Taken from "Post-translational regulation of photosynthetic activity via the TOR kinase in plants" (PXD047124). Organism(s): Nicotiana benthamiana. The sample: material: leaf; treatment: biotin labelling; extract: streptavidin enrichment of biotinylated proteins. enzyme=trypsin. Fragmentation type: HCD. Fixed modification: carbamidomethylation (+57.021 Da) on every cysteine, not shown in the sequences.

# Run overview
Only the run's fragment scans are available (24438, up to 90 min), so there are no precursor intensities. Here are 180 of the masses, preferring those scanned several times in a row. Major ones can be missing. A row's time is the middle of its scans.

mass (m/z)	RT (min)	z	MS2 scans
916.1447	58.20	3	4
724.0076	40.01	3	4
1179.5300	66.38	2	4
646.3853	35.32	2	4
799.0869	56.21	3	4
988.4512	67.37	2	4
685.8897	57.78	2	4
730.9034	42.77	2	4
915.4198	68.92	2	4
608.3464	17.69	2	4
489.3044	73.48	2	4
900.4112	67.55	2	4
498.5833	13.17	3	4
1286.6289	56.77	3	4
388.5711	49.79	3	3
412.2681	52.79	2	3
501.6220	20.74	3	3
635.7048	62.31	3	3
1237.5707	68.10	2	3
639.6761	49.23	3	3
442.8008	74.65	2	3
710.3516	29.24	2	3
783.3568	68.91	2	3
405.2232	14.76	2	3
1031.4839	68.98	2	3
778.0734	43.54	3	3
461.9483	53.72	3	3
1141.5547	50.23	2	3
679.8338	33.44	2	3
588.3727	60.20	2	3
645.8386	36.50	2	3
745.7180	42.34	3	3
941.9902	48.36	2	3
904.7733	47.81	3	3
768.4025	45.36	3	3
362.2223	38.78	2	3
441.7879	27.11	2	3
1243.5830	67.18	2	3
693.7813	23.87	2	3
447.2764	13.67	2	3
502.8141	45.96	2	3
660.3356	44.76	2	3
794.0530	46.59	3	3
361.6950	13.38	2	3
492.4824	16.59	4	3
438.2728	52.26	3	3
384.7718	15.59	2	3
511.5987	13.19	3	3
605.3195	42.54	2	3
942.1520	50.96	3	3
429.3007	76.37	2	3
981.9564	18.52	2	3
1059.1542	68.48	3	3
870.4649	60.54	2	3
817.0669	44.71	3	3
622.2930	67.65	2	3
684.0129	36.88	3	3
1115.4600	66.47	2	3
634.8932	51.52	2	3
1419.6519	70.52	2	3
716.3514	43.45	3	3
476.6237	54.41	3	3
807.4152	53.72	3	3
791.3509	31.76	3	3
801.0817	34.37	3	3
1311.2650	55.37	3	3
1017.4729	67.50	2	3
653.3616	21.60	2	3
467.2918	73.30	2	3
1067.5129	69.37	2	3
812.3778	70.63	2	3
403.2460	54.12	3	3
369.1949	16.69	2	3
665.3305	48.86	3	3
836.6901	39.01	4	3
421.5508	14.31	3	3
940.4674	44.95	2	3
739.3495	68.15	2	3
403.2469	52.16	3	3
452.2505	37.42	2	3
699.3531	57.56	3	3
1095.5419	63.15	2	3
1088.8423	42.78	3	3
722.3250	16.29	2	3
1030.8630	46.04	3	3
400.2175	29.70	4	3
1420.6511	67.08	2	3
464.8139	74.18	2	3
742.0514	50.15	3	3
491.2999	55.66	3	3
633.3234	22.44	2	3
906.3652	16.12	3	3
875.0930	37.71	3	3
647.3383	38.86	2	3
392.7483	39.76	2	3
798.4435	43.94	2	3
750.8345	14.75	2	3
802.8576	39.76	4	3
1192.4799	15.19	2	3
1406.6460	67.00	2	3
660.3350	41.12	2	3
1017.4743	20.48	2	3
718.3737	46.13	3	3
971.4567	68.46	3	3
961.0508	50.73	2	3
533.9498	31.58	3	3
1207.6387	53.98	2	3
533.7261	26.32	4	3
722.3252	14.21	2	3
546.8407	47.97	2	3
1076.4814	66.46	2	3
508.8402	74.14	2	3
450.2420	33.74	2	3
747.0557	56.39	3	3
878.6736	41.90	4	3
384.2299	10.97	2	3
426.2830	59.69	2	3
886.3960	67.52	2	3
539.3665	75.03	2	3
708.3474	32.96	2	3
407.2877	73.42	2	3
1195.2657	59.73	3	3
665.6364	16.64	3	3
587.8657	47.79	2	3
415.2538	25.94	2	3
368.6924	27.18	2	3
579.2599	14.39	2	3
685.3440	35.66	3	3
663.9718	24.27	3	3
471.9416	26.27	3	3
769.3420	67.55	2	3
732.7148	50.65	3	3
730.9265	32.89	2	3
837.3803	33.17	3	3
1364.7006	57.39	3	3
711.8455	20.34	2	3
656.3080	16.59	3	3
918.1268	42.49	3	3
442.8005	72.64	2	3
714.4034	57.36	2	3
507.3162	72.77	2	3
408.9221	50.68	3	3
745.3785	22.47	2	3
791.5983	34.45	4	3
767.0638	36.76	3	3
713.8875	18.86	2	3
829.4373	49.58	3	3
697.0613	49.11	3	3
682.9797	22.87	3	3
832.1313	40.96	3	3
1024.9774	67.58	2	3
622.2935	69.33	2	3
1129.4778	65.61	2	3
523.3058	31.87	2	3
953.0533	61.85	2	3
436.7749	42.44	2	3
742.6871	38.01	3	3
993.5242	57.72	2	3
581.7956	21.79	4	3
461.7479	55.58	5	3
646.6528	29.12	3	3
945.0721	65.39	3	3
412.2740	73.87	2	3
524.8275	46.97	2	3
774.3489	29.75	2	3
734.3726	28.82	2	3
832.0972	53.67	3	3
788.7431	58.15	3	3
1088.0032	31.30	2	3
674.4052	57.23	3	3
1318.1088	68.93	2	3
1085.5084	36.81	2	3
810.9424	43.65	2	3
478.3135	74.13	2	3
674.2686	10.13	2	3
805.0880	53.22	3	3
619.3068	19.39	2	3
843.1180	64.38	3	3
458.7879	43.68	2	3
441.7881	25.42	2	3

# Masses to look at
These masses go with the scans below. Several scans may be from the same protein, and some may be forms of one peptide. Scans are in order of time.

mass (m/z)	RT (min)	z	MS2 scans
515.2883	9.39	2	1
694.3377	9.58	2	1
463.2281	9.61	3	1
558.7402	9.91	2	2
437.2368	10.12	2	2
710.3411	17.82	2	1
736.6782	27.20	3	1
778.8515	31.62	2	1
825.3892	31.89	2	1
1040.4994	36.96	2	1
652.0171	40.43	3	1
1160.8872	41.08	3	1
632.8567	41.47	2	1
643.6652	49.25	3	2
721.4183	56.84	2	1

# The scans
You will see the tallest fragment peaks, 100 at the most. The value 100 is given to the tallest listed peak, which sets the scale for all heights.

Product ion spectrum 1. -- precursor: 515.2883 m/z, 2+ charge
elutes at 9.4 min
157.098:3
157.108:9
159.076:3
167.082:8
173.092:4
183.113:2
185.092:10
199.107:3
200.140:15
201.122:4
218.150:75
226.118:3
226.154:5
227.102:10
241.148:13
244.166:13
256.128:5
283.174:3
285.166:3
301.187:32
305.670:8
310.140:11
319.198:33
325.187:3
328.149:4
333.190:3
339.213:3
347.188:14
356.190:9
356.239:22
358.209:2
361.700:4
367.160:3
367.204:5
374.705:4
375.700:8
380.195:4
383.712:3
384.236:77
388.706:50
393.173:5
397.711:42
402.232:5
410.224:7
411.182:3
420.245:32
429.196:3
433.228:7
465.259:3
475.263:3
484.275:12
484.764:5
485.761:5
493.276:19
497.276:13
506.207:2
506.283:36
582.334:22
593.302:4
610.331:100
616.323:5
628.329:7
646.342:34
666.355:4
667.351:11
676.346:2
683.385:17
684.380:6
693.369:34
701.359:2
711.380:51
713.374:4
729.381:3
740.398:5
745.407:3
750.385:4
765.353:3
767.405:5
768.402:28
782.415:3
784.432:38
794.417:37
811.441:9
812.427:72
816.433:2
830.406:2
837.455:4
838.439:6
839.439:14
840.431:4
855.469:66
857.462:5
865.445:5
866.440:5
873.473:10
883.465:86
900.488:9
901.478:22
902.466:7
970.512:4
Annotation: 218.150 [y2 +AK], 319.198 [y3 +T], 420.245 [y4 +T], 646.342 [y6 +PE], 745.407 [y7 +V], 873.473 [y9 +GA], 285.166 [b3 +RGA], 384.236 [b4 +V], 241.148 [b5++ +P], 610.331 [b6 +E], 305.670 [b6++], 711.380 [b7 +T], 356.190 [b7++], 812.427 [b8 +T], 883.465 [b9 +A], 200.140 [y2-H2O], 201.122 [y2-NH3], 301.187 [y3-H2O], 402.232 [y4-H2O], 628.329 [y6-H2O], 593.302 [b6-NH3], 693.369 [b7-H2O], 347.188 [b7-H2O++], 794.417 [b8-H2O], 397.711 [b8-H2O++], 866.440 [b9-NH3], 433.228 [b9-H2O++], 356.239 [a4], 582.334 [a6], 683.385 [a7], 784.432 [a8], 855.469 [a9], 506.283 [p-H2O++], 173.092 [internal TA], 199.107 [internal PE-CO], 227.102 [internal PE], 310.140 [internal PET-H2O], 325.187 [internal GAVP], 328.149 [internal PET], 429.196 [internal PETT]
Proposed peptides:
1. RGAVPETTAK (confidence 99%)
Protein: Stress-associated endoplasmic reticulum protein 2-like (LOC104243585, A0A1U7Y1U1, Nicotiana sylvestris)

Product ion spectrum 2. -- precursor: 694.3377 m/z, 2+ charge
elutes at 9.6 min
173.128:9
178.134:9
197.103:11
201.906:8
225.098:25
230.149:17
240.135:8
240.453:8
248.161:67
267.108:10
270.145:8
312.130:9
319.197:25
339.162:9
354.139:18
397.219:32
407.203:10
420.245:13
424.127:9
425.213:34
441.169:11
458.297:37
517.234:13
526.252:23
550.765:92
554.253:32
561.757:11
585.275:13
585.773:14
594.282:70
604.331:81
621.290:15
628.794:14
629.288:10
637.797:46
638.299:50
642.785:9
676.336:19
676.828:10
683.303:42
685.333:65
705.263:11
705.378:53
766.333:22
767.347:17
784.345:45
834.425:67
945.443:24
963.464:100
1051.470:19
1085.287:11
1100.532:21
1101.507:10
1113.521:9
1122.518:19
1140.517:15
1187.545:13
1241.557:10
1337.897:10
Annotation: 248.161 [y2 +TK], 319.197 [y3 +A], 420.245 [y4 +T], 604.331 [y6 +PS], 705.378 [y7 +T], 834.425 [y8 +E], 963.464 [y9 +E], 1100.532 [y10 +H], 550.765 [y10++], 1187.545 [y11 +S], 594.282 [y11++], 637.797 [y12++ +S], 425.213 [b4], 554.253 [b5 +E], 683.303 [b6 +E], 784.345 [b7 +T], 1140.517 [b11], 1241.557 [b12 +T], 621.290 [b12++], 230.149 [y2-H2O], 945.443 [y9-H2O], 585.275 [y11-H2O++], 585.773 [y11-NH3++], 628.794 [y12-H2O++], 629.288 [y12-NH3++], 270.145 [b3-H2O], 407.203 [b4-H2O], 766.333 [b7-H2O], 1051.470 [b10-H2O], 1122.518 [b11-H2O], 561.757 [b11-H2O++], 173.128 [a2], 397.219 [a4], 685.333 [p-H2O++], 197.103 [internal SH-CO], 225.098 [internal SH], 267.108 [internal HE], 312.130 [internal SSH], 354.139 [internal SHE], 441.169 [internal SSHE], 638.299 [y12++ isotope]
Proposed peptides:
1. LSSHEETPSTATK (confidence 99%)
Protein: non-specific serine/threonine protein kinase (LOC104221844, A0A1U7VTR6, Nicotiana sylvestris)

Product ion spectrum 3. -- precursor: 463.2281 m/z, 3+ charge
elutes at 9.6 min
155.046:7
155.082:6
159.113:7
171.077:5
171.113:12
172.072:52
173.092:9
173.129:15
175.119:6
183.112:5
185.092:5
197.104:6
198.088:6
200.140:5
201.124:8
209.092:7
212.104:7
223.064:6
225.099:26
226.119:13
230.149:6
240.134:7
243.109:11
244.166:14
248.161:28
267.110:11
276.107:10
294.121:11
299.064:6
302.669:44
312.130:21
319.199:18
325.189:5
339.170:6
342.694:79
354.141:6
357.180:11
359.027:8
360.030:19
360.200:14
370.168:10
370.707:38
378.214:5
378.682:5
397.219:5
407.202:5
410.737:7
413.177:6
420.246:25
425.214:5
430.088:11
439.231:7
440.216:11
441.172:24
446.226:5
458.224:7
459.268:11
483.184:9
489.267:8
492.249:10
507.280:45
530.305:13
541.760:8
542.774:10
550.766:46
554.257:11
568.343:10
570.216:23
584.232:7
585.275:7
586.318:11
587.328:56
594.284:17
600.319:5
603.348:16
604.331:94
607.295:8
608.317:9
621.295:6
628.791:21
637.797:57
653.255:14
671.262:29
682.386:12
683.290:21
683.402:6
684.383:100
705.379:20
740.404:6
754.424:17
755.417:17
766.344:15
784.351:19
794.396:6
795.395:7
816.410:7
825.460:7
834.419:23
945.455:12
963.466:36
Same neutral mass as scan 2, in a different charge state and at about the same time. The peaks in common include scan 2's y4, y6, y7, y8, y9, y10++, y11++ and y12++.
Annotation: 248.161 [y2 +TK], 319.199 [y3 +A], 420.246 [y4 +T], 507.280 [y5 +S], 604.331 [y6 +P], 302.669 [y6++], 705.379 [y7 +T], 834.419 [y8 +E], 963.466 [y9 +E], 550.766 [y10++ +H], 594.284 [y11++ +S], 637.797 [y12++ +S], 201.124 [b2 +LS], 425.214 [b4 +SH], 554.257 [b5 +E], 784.351 [b7 +ET], 230.149 [y2-H2O], 489.267 [y5-H2O], 586.318 [y6-H2O], 816.410 [y8-H2O], 945.455 [y9-H2O], 541.760 [y10-H2O++], 585.275 [y11-H2O++], 628.791 [y12-H2O++], 183.112 [b2-H2O], 407.202 [b4-H2O], 766.344 [b7-H2O], 173.129 [a2], 397.219 [a4], 294.121 [internal SSH-H2O], 312.130 [internal SSH], 354.141 [internal SHE], 357.180 [internal PSTA], 441.172 [internal SSHE], 458.224 [internal PSTAT], 483.184 [internal SHEE]
Proposed peptides:
1. LSSHEETPSTATK (confidence 99%)
Protein: non-specific serine/threonine protein kinase (LOC104221844, A0A1U7VTR6, Nicotiana sylvestris)

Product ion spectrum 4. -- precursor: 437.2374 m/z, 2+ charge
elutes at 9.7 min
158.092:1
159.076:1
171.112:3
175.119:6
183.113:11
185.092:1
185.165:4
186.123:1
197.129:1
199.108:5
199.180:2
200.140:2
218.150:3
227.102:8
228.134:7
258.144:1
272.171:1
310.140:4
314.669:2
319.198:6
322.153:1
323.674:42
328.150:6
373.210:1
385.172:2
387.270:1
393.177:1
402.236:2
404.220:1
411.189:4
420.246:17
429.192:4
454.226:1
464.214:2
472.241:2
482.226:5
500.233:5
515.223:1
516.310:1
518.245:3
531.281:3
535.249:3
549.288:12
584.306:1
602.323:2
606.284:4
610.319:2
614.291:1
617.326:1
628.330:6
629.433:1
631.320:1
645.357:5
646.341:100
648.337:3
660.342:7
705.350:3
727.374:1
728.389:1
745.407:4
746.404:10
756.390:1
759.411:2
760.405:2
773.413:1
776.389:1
Relative to scan 1, this peptide measures about 156.10 Da lighter. Recurring here: scan 1's y2, y3, y4, y6 and y7. Moved by the same mass: scan 1's b4 to 228.134 (b3 here), b6 to 454.226 (b5 here).
Annotation: 218.150 [y2 +AK], 319.198 [y3 +T], 420.246 [y4 +T], 549.288 [y5 +E], 646.341 [y6 +P], 323.674 [y6++], 745.407 [y7 +V], 373.210 [y7++], 228.134 [b3 +GAV], 454.226 [b5 +PE], 402.236 [y4-H2O], 531.281 [y5-H2O], 628.330 [y6-H2O], 314.669 [y6-H2O++], 728.389 [y7-NH3], 200.140 [a3], 197.129 [internal VP], 199.108 [internal PE-CO], 227.102 [internal PE], 310.140 [internal PET-H2O], 328.150 [internal PET], 500.233 [internal PETTA]
Proposed peptides:
1. GAVPETTAK (confidence 99%)
Protein: Stress-associated endoplasmic reticulum protein 2-like (LOC104243585, A0A1U7Y1U1, Nicotiana sylvestris)
Likely also present: VAVASSADR [z=2] - 171.112 [b2], 175.119 [y1], 535.249 [y5], 606.284 [y6], 705.350 [y7], 776.389 [y8]

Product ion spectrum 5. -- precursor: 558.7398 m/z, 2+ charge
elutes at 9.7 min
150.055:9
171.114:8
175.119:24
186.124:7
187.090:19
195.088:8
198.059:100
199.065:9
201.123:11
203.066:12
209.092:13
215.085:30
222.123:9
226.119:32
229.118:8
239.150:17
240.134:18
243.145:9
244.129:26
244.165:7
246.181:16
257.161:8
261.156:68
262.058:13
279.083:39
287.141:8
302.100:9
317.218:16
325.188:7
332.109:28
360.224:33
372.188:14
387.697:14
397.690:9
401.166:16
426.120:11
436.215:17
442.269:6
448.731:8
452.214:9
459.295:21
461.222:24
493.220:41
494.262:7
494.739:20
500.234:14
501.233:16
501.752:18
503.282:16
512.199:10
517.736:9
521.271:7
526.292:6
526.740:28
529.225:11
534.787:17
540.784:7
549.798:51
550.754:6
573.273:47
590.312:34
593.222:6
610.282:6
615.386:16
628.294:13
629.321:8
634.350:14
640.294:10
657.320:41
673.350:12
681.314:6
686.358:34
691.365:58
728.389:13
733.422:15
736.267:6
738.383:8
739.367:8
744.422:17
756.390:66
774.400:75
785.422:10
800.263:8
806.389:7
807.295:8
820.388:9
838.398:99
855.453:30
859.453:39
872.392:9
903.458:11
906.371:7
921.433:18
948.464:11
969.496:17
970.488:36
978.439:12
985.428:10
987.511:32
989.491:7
Annotation: 246.181 [y2 +VK], 317.218 [y3 +A], 503.282 [y5 +GE], 590.312 [y6 +S], 691.365 [y7 +T], 838.398 [y8 +M[+15.9949]], 985.428 [y9 +M[+15.9949]], 493.220 [y9++], 279.083 [b2 +MM[+15.9949]], 426.120 [b3 +M[+15.9949]], 800.263 [b7], 673.350 [y7-H2O], 774.400 [y8-CH4SO], 820.388 [y8-H2O], 921.433 [y9-CH4SO], 461.222 [y9-CH4SO++], 215.085 [b2-CH4SO], 736.267 [b7-CH4SO], 906.371 [b9-CH4SO], 526.740 [p-CH4SO++]
Proposed peptides:
1. MM[+15.9949]M[+15.9949]TSGEAVK (confidence 98%)
Protein: ADP/ATP translocase (LOC104213124, A0A1U7VG88, Nicotiana sylvestris)
Likely also present: KQDEGVVVNK [z=2] - 257.161 [b2], 261.156 [y2], 360.224 [y3], 372.188 [b3], 459.295 [y4], 501.233 [b4], 615.386 [y6], 657.320 [b6], 744.422 [y7], 756.390 [b7], 855.453 [b8], 859.453 [y8], 969.496 [b9], 987.511 [y9]

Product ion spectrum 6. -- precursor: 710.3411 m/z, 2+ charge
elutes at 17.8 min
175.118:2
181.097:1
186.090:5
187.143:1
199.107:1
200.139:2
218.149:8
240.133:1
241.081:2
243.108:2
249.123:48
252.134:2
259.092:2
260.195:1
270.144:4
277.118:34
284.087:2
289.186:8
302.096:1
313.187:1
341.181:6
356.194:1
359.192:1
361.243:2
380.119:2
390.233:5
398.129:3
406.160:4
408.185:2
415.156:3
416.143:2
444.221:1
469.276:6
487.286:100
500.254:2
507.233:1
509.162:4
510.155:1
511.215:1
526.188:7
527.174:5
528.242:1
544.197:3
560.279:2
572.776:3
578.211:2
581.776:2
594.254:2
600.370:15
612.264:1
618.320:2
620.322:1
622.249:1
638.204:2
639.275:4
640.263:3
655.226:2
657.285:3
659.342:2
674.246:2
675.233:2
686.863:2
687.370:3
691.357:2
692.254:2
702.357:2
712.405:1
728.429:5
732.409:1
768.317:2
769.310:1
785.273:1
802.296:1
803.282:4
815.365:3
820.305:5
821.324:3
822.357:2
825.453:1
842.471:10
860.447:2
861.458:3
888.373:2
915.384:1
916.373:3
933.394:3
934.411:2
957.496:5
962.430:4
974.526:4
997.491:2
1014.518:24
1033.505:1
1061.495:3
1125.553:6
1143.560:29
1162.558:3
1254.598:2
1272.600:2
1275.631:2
Annotation: 218.149 [y2 +AK], 289.186 [y3 +A], 390.233 [y4 +T], 487.286 [y5 +P], 600.370 [y6 +I], 728.429 [y7 +Q], 842.471 [y8 +N], 957.496 [y9 +D], 1014.518 [y10 +G], 1143.560 [y11 +E], 1272.600 [y12 +E], 277.118 [b2 +FE], 406.160 [b3 +E], 578.211 [b5 +GD], 692.254 [b6 +N], 820.305 [b7 +Q], 933.394 [b8 +I], 200.139 [y2-H2O], 469.276 [y5-H2O], 997.491 [y10-NH3], 1125.553 [y11-H2O], 1254.598 [y12-H2O], 674.246 [b6-H2O], 802.296 [b7-H2O], 803.282 [b7-NH3], 915.384 [b8-H2O], 916.373 [b8-NH3], 249.123 [a2], 181.097 [internal PT-H2O], 199.107 [internal PT], 241.081 [internal EE-H2O], 243.108 [internal NQ], 252.134 [internal PTA-H2O], 259.092 [internal EE], 270.144 [internal PTA], 284.087 [internal EGD-H2O], 302.096 [internal EGD], 341.181 [internal PTAA], 356.194 [internal NQI], 415.156 [internal GDNQ], 416.143 [internal EGDN]
Proposed peptides:
1. FEEGDNQIPTAAK (confidence 99%)
Protein: non-specific serine/threonine protein kinase (LOC104221844, A0A1U7VTR6, Nicotiana sylvestris)

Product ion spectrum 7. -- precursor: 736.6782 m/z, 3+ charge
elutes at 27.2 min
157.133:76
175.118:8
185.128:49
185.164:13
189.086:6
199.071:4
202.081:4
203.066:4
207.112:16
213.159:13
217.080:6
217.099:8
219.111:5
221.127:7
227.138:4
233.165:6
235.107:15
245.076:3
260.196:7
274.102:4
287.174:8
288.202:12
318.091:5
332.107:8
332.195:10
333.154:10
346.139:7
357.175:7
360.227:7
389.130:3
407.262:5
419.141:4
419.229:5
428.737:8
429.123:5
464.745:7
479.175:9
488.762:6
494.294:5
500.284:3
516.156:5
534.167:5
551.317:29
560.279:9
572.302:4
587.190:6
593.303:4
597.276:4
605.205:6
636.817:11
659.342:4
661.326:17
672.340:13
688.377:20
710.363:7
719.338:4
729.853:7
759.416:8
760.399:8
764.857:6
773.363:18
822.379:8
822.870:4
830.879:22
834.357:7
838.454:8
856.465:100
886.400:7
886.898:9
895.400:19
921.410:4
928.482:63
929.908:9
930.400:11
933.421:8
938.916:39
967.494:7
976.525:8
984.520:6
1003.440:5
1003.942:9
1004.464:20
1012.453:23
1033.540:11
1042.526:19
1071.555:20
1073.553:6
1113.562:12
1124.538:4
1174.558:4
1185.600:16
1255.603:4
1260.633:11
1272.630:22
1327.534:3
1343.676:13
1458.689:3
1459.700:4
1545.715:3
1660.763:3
Annotation: 260.196 [y2 +LK], 407.262 [y3 +F], 494.294 [y4 +S], 551.317 [y5 +G], 688.377 [y6 +H], 759.416 [y7 +A], 856.465 [y8 +P], 428.737 [y8++], 984.520 [y9 +Q], 1071.555 [y10 +S], 1185.600 [y11 +N], 593.303 [y11++], 1272.630 [y12 +S], 636.817 [y12++], 1343.676 [y13 +A], 672.340 [y13++], 1458.689 [y14 +D], 729.853 [y14++], 1545.715 [y15 +S], 773.363 [y15++], 1660.763 [y16 +D], 830.879 [y16++], 895.400 [y17++ +E], 938.916 [y18++ +S], 1012.453 [y19++ +F], 185.128 [b2 +AL], 332.195 [b3 +F], 419.229 [b4 +S], 838.454 [y8-H2O], 967.494 [y9-NH3], 1255.603 [y12-NH3], 764.857 [y15-NH3++], 822.379 [y16-NH3++], 886.400 [y17-H2O++], 886.898 [y17-NH3++], 929.908 [y18-H2O++], 930.400 [y18-NH3++], 1003.440 [y19-H2O++], 1003.942 [y19-NH3++], 157.133 [a2], 189.086 [internal SE-CO], 199.071 [internal SE-H2O], 202.081 [internal SN], 203.066 [internal DS], 207.112 [internal FS-CO], 217.080 [internal SE], 217.099 [internal FS-H2O], 235.107 [internal FS], 245.076 [internal ED], 274.102 [internal SDA], 318.091 [internal DSD], 332.107 [internal SED], 389.130 [internal DSDA], 419.141 [internal SEDS], 479.175 [internal FSED], 597.276 [internal PAHGSF], 1459.700 [y14 isotope]
Proposed peptides:
1. ALFSEDSDASNSQPAHGSFLK (confidence 99%)
Protein: non-specific serine/threonine protein kinase (LOC104221844, A0A1U7VTR6, Nicotiana sylvestris)
Likely also present: ADIGIAVDDATDAAR [z=2] - 175.118 [y1], 357.175 [b4], 834.357 [y8], 933.421 [y9], 1004.464 [y10]

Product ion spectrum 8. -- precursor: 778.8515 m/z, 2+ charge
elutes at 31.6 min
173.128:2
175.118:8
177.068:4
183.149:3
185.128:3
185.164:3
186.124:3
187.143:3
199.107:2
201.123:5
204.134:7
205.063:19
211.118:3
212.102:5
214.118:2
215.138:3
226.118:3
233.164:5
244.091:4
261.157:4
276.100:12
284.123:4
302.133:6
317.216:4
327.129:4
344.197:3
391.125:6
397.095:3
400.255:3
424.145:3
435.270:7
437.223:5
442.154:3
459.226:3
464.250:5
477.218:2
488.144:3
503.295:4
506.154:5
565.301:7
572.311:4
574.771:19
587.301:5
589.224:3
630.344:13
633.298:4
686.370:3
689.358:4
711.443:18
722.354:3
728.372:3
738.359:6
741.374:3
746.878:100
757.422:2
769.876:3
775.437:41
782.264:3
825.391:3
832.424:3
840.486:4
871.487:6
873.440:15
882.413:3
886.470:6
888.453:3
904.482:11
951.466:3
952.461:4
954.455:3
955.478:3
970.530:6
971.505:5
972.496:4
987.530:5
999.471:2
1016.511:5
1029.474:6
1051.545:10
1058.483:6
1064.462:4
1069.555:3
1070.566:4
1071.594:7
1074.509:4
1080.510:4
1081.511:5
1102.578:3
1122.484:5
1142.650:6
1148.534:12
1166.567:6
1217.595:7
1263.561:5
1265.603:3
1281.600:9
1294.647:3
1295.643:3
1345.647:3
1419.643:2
Annotation: 204.134 [y2 +GK], 317.216 [y3 +I], 464.250 [y4 +M[+15.9949]], 565.301 [y5 +T], 775.437 [y7 +PL], 904.482 [y8 +E], 1051.545 [y9 +F], 1166.567 [y10 +D], 1281.600 [y11 +D], 205.063 [b2 +M[+15.9949]G], 276.100 [b3 +A], 391.125 [b4 +D], 506.154 [b5 +D], 782.264 [b7 +FE], 186.124 [y2-H2O], 400.255 [y4-CH4SO], 711.443 [y7-CH4SO], 757.422 [y7-H2O], 886.470 [y8-H2O], 1102.578 [y10-CH4SO], 1217.595 [y11-CH4SO], 212.102 [b3-CH4SO], 327.129 [b4-CH4SO], 442.154 [b5-CH4SO], 488.144 [b5-H2O], 589.224 [b6-CH4SO], 177.068 [a2], 244.091 [internal GAD], 459.226 [internal PLTM[+15.9949]], 572.311 [internal PLTM[+15.9949]I]
Proposed peptides:
1. M[+15.9949]GADDFEPLTM[+15.9949]IGK (confidence 99%)
Protein: non-specific serine/threonine protein kinase (LOC104221844, A0A1U7VTR6, Nicotiana sylvestris)
Likely also present: VSDIATVLQPGDTLK [z=2] - 302.133 [b3], 587.301 [b6], 630.344 [y6], 686.370 [b7], 871.487 [y8], 1071.594 [y10]

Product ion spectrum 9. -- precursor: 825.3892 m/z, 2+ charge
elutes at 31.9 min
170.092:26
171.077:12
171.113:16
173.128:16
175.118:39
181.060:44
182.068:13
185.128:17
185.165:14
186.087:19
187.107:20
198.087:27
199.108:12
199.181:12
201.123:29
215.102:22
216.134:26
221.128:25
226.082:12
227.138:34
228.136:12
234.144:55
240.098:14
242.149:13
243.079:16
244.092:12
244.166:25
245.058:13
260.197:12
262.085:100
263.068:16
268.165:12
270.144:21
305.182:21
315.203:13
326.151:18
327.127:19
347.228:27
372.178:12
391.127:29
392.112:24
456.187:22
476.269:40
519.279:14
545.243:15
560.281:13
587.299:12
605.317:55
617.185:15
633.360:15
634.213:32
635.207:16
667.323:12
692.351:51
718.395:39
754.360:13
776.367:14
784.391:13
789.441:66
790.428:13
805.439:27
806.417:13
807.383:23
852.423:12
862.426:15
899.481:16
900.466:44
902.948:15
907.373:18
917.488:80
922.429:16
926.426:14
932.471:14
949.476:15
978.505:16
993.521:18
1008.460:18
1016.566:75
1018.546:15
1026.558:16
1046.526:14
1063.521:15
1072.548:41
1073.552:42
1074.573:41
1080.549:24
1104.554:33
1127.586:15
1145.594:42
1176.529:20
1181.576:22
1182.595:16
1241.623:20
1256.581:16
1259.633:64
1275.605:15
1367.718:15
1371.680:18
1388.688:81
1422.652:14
Annotation: 234.144 [y2 +SK], 347.228 [y3 +L], 476.269 [y4 +E], 605.317 [y5 +E], 718.395 [y6 +L], 789.441 [y7 +A], 917.488 [y8 +Q], 1016.566 [y9 +V], 1145.594 [y10 +E], 1259.633 [y11 +N], 1388.688 [y12 +E], 262.085 [b2 +NM[+15.9949]], 391.127 [b3 +E], 634.213 [b5 +NE], 216.134 [y2-H2O], 587.299 [y5-H2O], 899.481 [y8-H2O], 900.466 [y8-NH3], 1127.586 [y10-H2O], 1241.623 [y11-H2O], 198.087 [b2-CH4SO], 245.058 [b2-NH3], 327.127 [b3-CH4SO], 617.185 [b5-NH3], 372.178 [internal LEE]
Proposed peptides:
1. NM[+15.9949]ENEVQALEELSK (confidence 99%)
Protein: GPCR-type G protein 1 (LOC104212061, A0A1U7VCM0, Nicotiana sylvestris)

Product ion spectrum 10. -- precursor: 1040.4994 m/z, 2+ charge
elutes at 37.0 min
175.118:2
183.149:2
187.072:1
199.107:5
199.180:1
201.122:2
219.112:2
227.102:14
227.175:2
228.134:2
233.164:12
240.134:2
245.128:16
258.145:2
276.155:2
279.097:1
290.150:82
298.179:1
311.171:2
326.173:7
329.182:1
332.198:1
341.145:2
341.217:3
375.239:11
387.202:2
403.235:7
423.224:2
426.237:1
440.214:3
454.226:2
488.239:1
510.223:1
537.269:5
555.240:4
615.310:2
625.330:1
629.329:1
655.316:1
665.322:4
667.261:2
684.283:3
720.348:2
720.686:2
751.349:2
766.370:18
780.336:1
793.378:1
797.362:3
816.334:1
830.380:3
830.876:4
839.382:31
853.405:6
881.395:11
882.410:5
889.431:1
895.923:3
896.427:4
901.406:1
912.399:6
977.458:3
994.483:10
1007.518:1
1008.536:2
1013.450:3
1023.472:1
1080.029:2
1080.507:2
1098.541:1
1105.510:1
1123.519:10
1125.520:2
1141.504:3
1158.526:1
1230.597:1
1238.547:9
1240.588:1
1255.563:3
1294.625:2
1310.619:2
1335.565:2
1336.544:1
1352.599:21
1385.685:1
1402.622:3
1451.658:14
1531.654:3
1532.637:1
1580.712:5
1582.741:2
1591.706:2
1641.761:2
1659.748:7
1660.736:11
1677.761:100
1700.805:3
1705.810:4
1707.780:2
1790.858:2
Annotation: 276.155 [y2 +EK], 423.224 [y3 +F], 537.269 [y4 +N], 665.322 [y5 +Q], 766.370 [y6 +T], 881.395 [y7 +D], 994.483 [y8 +L], 1123.519 [y9 +E], 1238.547 [y10 +D], 1352.599 [y11 +N], 1451.658 [y12 +V], 1580.712 [y13 +E], 1677.761 [y14 +P], 839.382 [y14++], 1790.858 [y15 +I], 895.923 [y15++], 290.150 [b3 +AAF], 403.235 [b4 +I], 629.329 [b6 +PE], 258.145 [y2-H2O], 977.458 [y8-NH3], 1105.510 [y9-H2O], 1335.565 [y11-NH3], 1659.748 [y14-H2O], 1660.736 [y14-NH3], 830.380 [y14-H2O++], 830.876 [y14-NH3++], 375.239 [a4], 199.107 [internal PE-CO], 219.112 [internal AF], 227.102 [internal PE], 326.173 [internal PEV], 332.198 [internal AFI], 440.214 [internal PEVN], 555.240 [internal PEVND], 684.283 [internal PEVNDE], 896.427 [y15++ isotope]
Proposed peptides:
1. AAFIPEVNDELDTQNFEK (confidence 99%)
Protein: non-specific serine/threonine protein kinase (LOC104221844, A0A1U7VTR6, Nicotiana sylvestris)

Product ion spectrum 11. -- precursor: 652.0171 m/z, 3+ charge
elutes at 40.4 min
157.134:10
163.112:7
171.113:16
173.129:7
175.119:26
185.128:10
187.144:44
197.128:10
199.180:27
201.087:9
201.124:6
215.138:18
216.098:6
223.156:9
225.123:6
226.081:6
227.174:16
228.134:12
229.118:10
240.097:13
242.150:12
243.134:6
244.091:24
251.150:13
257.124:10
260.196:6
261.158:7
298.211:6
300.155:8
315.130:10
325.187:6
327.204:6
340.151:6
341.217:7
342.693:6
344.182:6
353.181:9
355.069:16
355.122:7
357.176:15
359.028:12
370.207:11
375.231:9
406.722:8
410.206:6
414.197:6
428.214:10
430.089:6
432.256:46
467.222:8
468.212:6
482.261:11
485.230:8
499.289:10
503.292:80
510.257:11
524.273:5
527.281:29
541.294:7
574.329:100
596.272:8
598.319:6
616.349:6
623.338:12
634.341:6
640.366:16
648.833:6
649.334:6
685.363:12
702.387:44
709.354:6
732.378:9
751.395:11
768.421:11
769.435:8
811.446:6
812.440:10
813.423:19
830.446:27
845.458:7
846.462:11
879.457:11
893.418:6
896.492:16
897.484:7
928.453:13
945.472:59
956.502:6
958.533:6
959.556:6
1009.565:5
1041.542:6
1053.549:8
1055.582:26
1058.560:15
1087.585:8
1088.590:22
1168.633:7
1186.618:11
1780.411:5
Annotation: 175.119 [y1 +R], 375.231 [y3 +SL], 432.256 [y4 +G], 503.292 [y5 +A], 574.329 [y6 +A], 702.387 [y7 +Q], 830.446 [y8 +Q], 945.472 [y9 +D], 1058.560 [y10 +I], 1186.618 [y11 +Q], 171.113 [b2 +VA], 300.155 [b3 +E], 414.197 [b4 +N], 527.281 [b5 +L], 640.366 [b6 +L], 768.421 [b7 +Q], 1009.565 [b9 +QI], 685.363 [y7-NH3], 342.693 [y7-H2O++], 812.440 [y8-H2O], 813.423 [y8-NH3], 406.722 [y8-H2O++], 928.453 [y9-NH3], 648.833 [y12-H2O++], 510.257 [b5-NH3], 623.338 [b6-NH3], 751.395 [b7-NH3], 879.457 [b8-NH3], 499.289 [a5], 173.129 [internal SL-CO], 199.180 [internal LL-CO], 201.087 [internal AE], 201.124 [internal SL], 216.098 [internal AGS], 226.081 [internal EN-H2O], 227.174 [internal LL], 228.134 [internal NL], 229.118 [internal ID], 242.150 [internal LQ], 244.091 [internal EN], 257.124 [internal QQ], 315.130 [internal AEN], 341.217 [internal NLL], 357.176 [internal ENL], 370.207 [internal LQQ], 428.214 [internal AENL], 649.334 [y12-H2O++ isotope]
Proposed peptides:
1. VAENLLQQIDQQAAGSLR (confidence 99%)
Protein: Golgin candidate 2 isoform X1 (LOC104246243, A0A1U7YB12, Nicotiana sylvestris)
Likely also present: TIELLDELVEK [z=2] - 215.138 [b2], 344.182 [b3], 732.378 [y6], 845.458 [y7], 1087.585 [y9]

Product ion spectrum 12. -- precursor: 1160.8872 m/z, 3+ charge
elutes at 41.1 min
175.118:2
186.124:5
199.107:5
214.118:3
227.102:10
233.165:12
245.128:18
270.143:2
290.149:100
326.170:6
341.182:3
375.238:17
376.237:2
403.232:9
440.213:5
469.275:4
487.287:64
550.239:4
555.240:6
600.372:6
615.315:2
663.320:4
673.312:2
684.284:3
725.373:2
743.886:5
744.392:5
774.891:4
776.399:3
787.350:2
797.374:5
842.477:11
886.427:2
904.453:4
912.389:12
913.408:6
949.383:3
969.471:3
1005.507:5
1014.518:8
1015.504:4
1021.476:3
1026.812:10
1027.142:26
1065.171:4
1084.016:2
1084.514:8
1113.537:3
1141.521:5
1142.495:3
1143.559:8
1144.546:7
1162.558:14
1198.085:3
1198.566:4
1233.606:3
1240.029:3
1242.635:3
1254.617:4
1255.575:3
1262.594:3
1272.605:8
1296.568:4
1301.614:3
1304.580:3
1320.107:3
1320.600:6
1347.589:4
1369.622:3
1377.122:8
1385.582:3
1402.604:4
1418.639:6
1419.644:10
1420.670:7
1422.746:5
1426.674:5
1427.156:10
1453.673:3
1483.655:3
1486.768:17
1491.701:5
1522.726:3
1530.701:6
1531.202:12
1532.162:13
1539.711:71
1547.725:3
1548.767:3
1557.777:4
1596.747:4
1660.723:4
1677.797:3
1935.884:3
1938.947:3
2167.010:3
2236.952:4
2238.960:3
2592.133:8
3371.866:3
Compared with scan 10, this peptide measures about 1400.66 Da heavier. Shared peaks include that scan's b3 and b4. Moved by the same mass, divided by the ion's charge: scan 10's y6 to 2167.010 (y19 here), y14++ to 1539.711 (y27++ here).
Annotation: 487.287 [y5], 600.372 [y6 +I], 842.477 [y8 +NQ], 1014.518 [y10 +GD], 1143.559 [y11 +E], 1272.605 [y12 +E], 969.471 [y17++], 2167.010 [y19 +TQ], 1084.016 [y19++], 1141.521 [y20++ +D], 1198.085 [y21++ +L], 1426.674 [y25++], 1539.711 [y27++ +PE], 290.149 [b3 +AAF], 403.232 [b4 +I], 1262.594 [b22++], 1320.107 [b23++ +D], 1377.122 [b24++ +N], 1596.747 [b28++], 469.275 [y5-H2O], 1254.617 [y12-H2O], 1255.575 [y12-NH3], 1530.701 [y27-H2O++], 1531.202 [y27-NH3++], 375.238 [a4], 186.124 [internal VN-CO], 199.107 [internal PT], 214.118 [internal VN], 227.102 [internal PE], 270.143 [internal PTA], 326.170 [internal PEV], 341.182 [internal PTAA], 440.213 [internal PEVN], 555.240 [internal PEVND], 684.284 [internal PEVNDE], 1320.600 [b23++ isotope]
Proposed peptides:
1. AAFIPEVNDELDTQNFEKFEEGDNQIPTAAK (confidence 99%)
Protein: non-specific serine/threonine protein kinase (LOC104221844, A0A1U7VTR6, Nicotiana sylvestris)

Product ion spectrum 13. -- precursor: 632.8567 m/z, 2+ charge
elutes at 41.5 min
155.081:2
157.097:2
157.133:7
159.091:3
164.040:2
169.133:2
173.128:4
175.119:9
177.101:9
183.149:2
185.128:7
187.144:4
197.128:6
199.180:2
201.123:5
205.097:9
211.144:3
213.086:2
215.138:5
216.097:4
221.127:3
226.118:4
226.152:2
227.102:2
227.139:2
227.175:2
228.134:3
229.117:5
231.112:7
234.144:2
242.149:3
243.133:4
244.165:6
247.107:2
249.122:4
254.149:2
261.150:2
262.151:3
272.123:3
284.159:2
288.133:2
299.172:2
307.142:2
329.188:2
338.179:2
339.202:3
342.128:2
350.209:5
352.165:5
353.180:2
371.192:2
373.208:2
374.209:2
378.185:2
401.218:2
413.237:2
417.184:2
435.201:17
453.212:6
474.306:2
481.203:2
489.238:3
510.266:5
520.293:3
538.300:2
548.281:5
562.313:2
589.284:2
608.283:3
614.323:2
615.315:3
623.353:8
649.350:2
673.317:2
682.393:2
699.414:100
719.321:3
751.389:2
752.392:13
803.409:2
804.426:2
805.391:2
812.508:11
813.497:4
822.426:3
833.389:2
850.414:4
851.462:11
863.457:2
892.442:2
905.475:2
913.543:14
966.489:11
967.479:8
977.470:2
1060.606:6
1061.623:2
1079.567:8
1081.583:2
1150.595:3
Annotation: 175.119 [y1 +R], 262.151 [y2 +S], 474.306 [y4 +LV], 699.414 [y6 +PQ], 350.209 [y6++], 913.543 [y8 +TI], 1060.606 [y9 +F], 205.097 [b2 +GF], 352.165 [b3 +F], 453.212 [b4 +T], 682.393 [y6-NH3], 435.201 [b4-H2O], 548.281 [b5-H2O], 177.101 [a2], 183.149 [internal IP-CO], 187.144 [internal TI-CO], 197.128 [internal TI-H2O], 211.144 [internal IP], 215.138 [internal TI], 221.127 [internal FT-CO], 226.118 [internal PQ], 231.112 [internal FT-H2O], 242.149 [internal QL], 249.122 [internal FT], 339.202 [internal IPQ]
Proposed peptides:
1. GFFTIPQLVSR (confidence 99%)
Protein: GPCR-type G protein 1 (LOC104212061, A0A1U7VCM0, Nicotiana sylvestris)

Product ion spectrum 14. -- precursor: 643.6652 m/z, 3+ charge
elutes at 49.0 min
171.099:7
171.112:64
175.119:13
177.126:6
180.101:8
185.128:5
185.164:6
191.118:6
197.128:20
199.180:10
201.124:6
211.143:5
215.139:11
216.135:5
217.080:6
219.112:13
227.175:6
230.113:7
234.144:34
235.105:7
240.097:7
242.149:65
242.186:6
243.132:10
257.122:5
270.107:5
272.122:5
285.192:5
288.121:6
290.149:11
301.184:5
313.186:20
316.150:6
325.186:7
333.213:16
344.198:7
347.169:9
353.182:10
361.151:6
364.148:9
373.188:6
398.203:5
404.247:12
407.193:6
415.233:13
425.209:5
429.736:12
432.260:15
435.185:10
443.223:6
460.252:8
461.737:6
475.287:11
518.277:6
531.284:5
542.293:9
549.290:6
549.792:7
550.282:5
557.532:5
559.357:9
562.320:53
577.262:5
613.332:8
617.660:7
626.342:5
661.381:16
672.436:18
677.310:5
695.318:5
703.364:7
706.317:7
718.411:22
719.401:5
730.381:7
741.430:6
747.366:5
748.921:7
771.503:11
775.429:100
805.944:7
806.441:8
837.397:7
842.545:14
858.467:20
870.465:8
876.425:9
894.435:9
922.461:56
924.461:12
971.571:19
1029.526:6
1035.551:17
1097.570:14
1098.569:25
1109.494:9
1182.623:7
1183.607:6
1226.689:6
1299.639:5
Annotation: 234.144 [y2 +SK], 333.213 [y3 +V], 404.247 [y4 +A], 475.287 [y5 +A], 562.320 [y6 +S], 661.381 [y7 +V], 718.411 [y8 +G], 775.429 [y9 +G], 922.461 [y10 +M[+15.9949]], 461.737 [y10++], 1035.551 [y11 +L], 518.277 [y11++], 1182.623 [y12 +F], 171.112 [b2 +GL], 242.149 [b3 +A], 313.186 [b4 +A], 460.252 [b5 +F], 531.284 [b6 +A], 747.366 [b8 +TD], 894.435 [b9 +F], 216.135 [y2-H2O], 858.467 [y10-CH4SO], 429.736 [y10-CH4SO++], 876.425 [b9-H2O], 285.192 [a4], 432.260 [a5], 185.128 [internal LA], 191.118 [internal AF-CO], 217.080 [internal TD], 219.112 [internal AF], 230.113 [internal SAA], 270.107 [internal ATD-H2O], 288.121 [internal ATD], 290.149 [internal AAF], 361.151 [internal M[+15.9949]GGV], 364.148 [internal TDF], 435.185 [internal FATD]
Proposed peptides:
1. GLAAFATDFLM[+15.9949]GGVSAAVSK (confidence 99%)
Protein: ADP/ATP translocase (LOC104213124, A0A1U7VG88, Nicotiana sylvestris)

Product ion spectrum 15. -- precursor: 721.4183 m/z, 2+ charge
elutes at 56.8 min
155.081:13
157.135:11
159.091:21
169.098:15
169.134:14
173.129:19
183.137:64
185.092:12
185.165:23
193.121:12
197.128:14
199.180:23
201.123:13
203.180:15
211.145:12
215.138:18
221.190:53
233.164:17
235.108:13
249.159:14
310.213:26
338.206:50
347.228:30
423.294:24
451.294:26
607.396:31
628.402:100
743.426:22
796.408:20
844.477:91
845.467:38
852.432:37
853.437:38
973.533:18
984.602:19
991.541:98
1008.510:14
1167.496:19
Annotation: 347.228 [y3 +SLK], 628.402 [y6 +PAL], 743.426 [y7 +D], 844.477 [y8 +T], 991.541 [y9 +F], 338.206 [b3 +[-17.0265]-QLI], 451.294 [b4 +I], 973.533 [y9-H2O], 197.128 [a2], 310.213 [a3], 423.294 [a4], 169.098 [internal PA], 173.129 [internal LS-CO], 201.123 [internal LS]
Proposed peptides:
1. [-17.0265]-QLIIFTDPALSLK (confidence 99%)
Protein: Uncharacterized protein LOC104226212 (LOC104226212, A0A1U7WP32, Nicotiana sylvestris)

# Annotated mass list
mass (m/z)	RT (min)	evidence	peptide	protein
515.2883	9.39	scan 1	RGAVPETTAK	Stress-associated endoplasmic reticulum protein 2-like (A0A1U7Y1U1)
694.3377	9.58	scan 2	LSSHEETPSTATK	non-specific serine/threonine protein kinase (A0A1U7VTR6)
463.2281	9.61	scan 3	LSSHEETPSTATK	non-specific serine/threonine protein kinase (A0A1U7VTR6)
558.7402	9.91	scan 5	MM[+15.9949]M[+15.9949]TSGEAVK	ADP/ATP translocase (A0A1U7VG88)
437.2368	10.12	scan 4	GAVPETTAK	Stress-associated endoplasmic reticulum protein 2-like (A0A1U7Y1U1)
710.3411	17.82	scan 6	FEEGDNQIPTAAK	non-specific serine/threonine protein kinase (A0A1U7VTR6)
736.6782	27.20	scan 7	ALFSEDSDASNSQPAHGSFLK	non-specific serine/threonine protein kinase (A0A1U7VTR6)
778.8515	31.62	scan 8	M[+15.9949]GADDFEPLTM[+15.9949]IGK	non-specific serine/threonine protein kinase (A0A1U7VTR6)
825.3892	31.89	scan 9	NM[+15.9949]ENEVQALEELSK	GPCR-type G protein 1 (A0A1U7VCM0)
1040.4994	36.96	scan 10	AAFIPEVNDELDTQNFEK	non-specific serine/threonine protein kinase (A0A1U7VTR6)
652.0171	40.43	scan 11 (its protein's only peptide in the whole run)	VAENLLQQIDQQAAGSLR	Golgin candidate 2 isoform X1 (A0A1U7YB12) (rests on one peptide)
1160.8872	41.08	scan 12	AAFIPEVNDELDTQNFEKFEEGDNQIPTAAK	non-specific serine/threonine protein kinase (A0A1U7VTR6)
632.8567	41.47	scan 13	GFFTIPQLVSR	GPCR-type G protein 1 (A0A1U7VCM0)
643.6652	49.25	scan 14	GLAAFATDFLM[+15.9949]GGVSAAVSK	ADP/ATP translocase (A0A1U7VG88)
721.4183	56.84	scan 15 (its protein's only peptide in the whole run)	[-17.0265]-QLIIFTDPALSLK	Uncharacterized protein LOC104226212 (A0A1U7WP32) (rests on one peptide)

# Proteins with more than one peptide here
- Scans 1 and 4: 2 peptides of Stress-associated endoplasmic reticulum protein 2-like (LOC104243585, A0A1U7Y1U1, Nicotiana sylvestris). These scans cover residues 22-31 of its 68 residues.
- Scans 2, 3, 6, 7, 8, 10 and 12: 6 peptides of non-specific serine/threonine protein kinase (LOC104221844, A0A1U7VTR6, Nicotiana sylvestris). These scans cover residues 36-48, 115-128, 432-462 and 513-533 of its 547 residues.
- Scans 5 and 14: 2 peptides of ADP/ATP translocase (LOC104213124, A0A1U7VG88, Nicotiana sylvestris). These scans cover residues 132-151 and 369-378 of its 436 residues.
- Scans 9 and 13: 2 peptides of GPCR-type G protein 1 (LOC104212061, A0A1U7VCM0, Nicotiana sylvestris). These scans cover residues 142-152 and 255-268 of its 469 residues.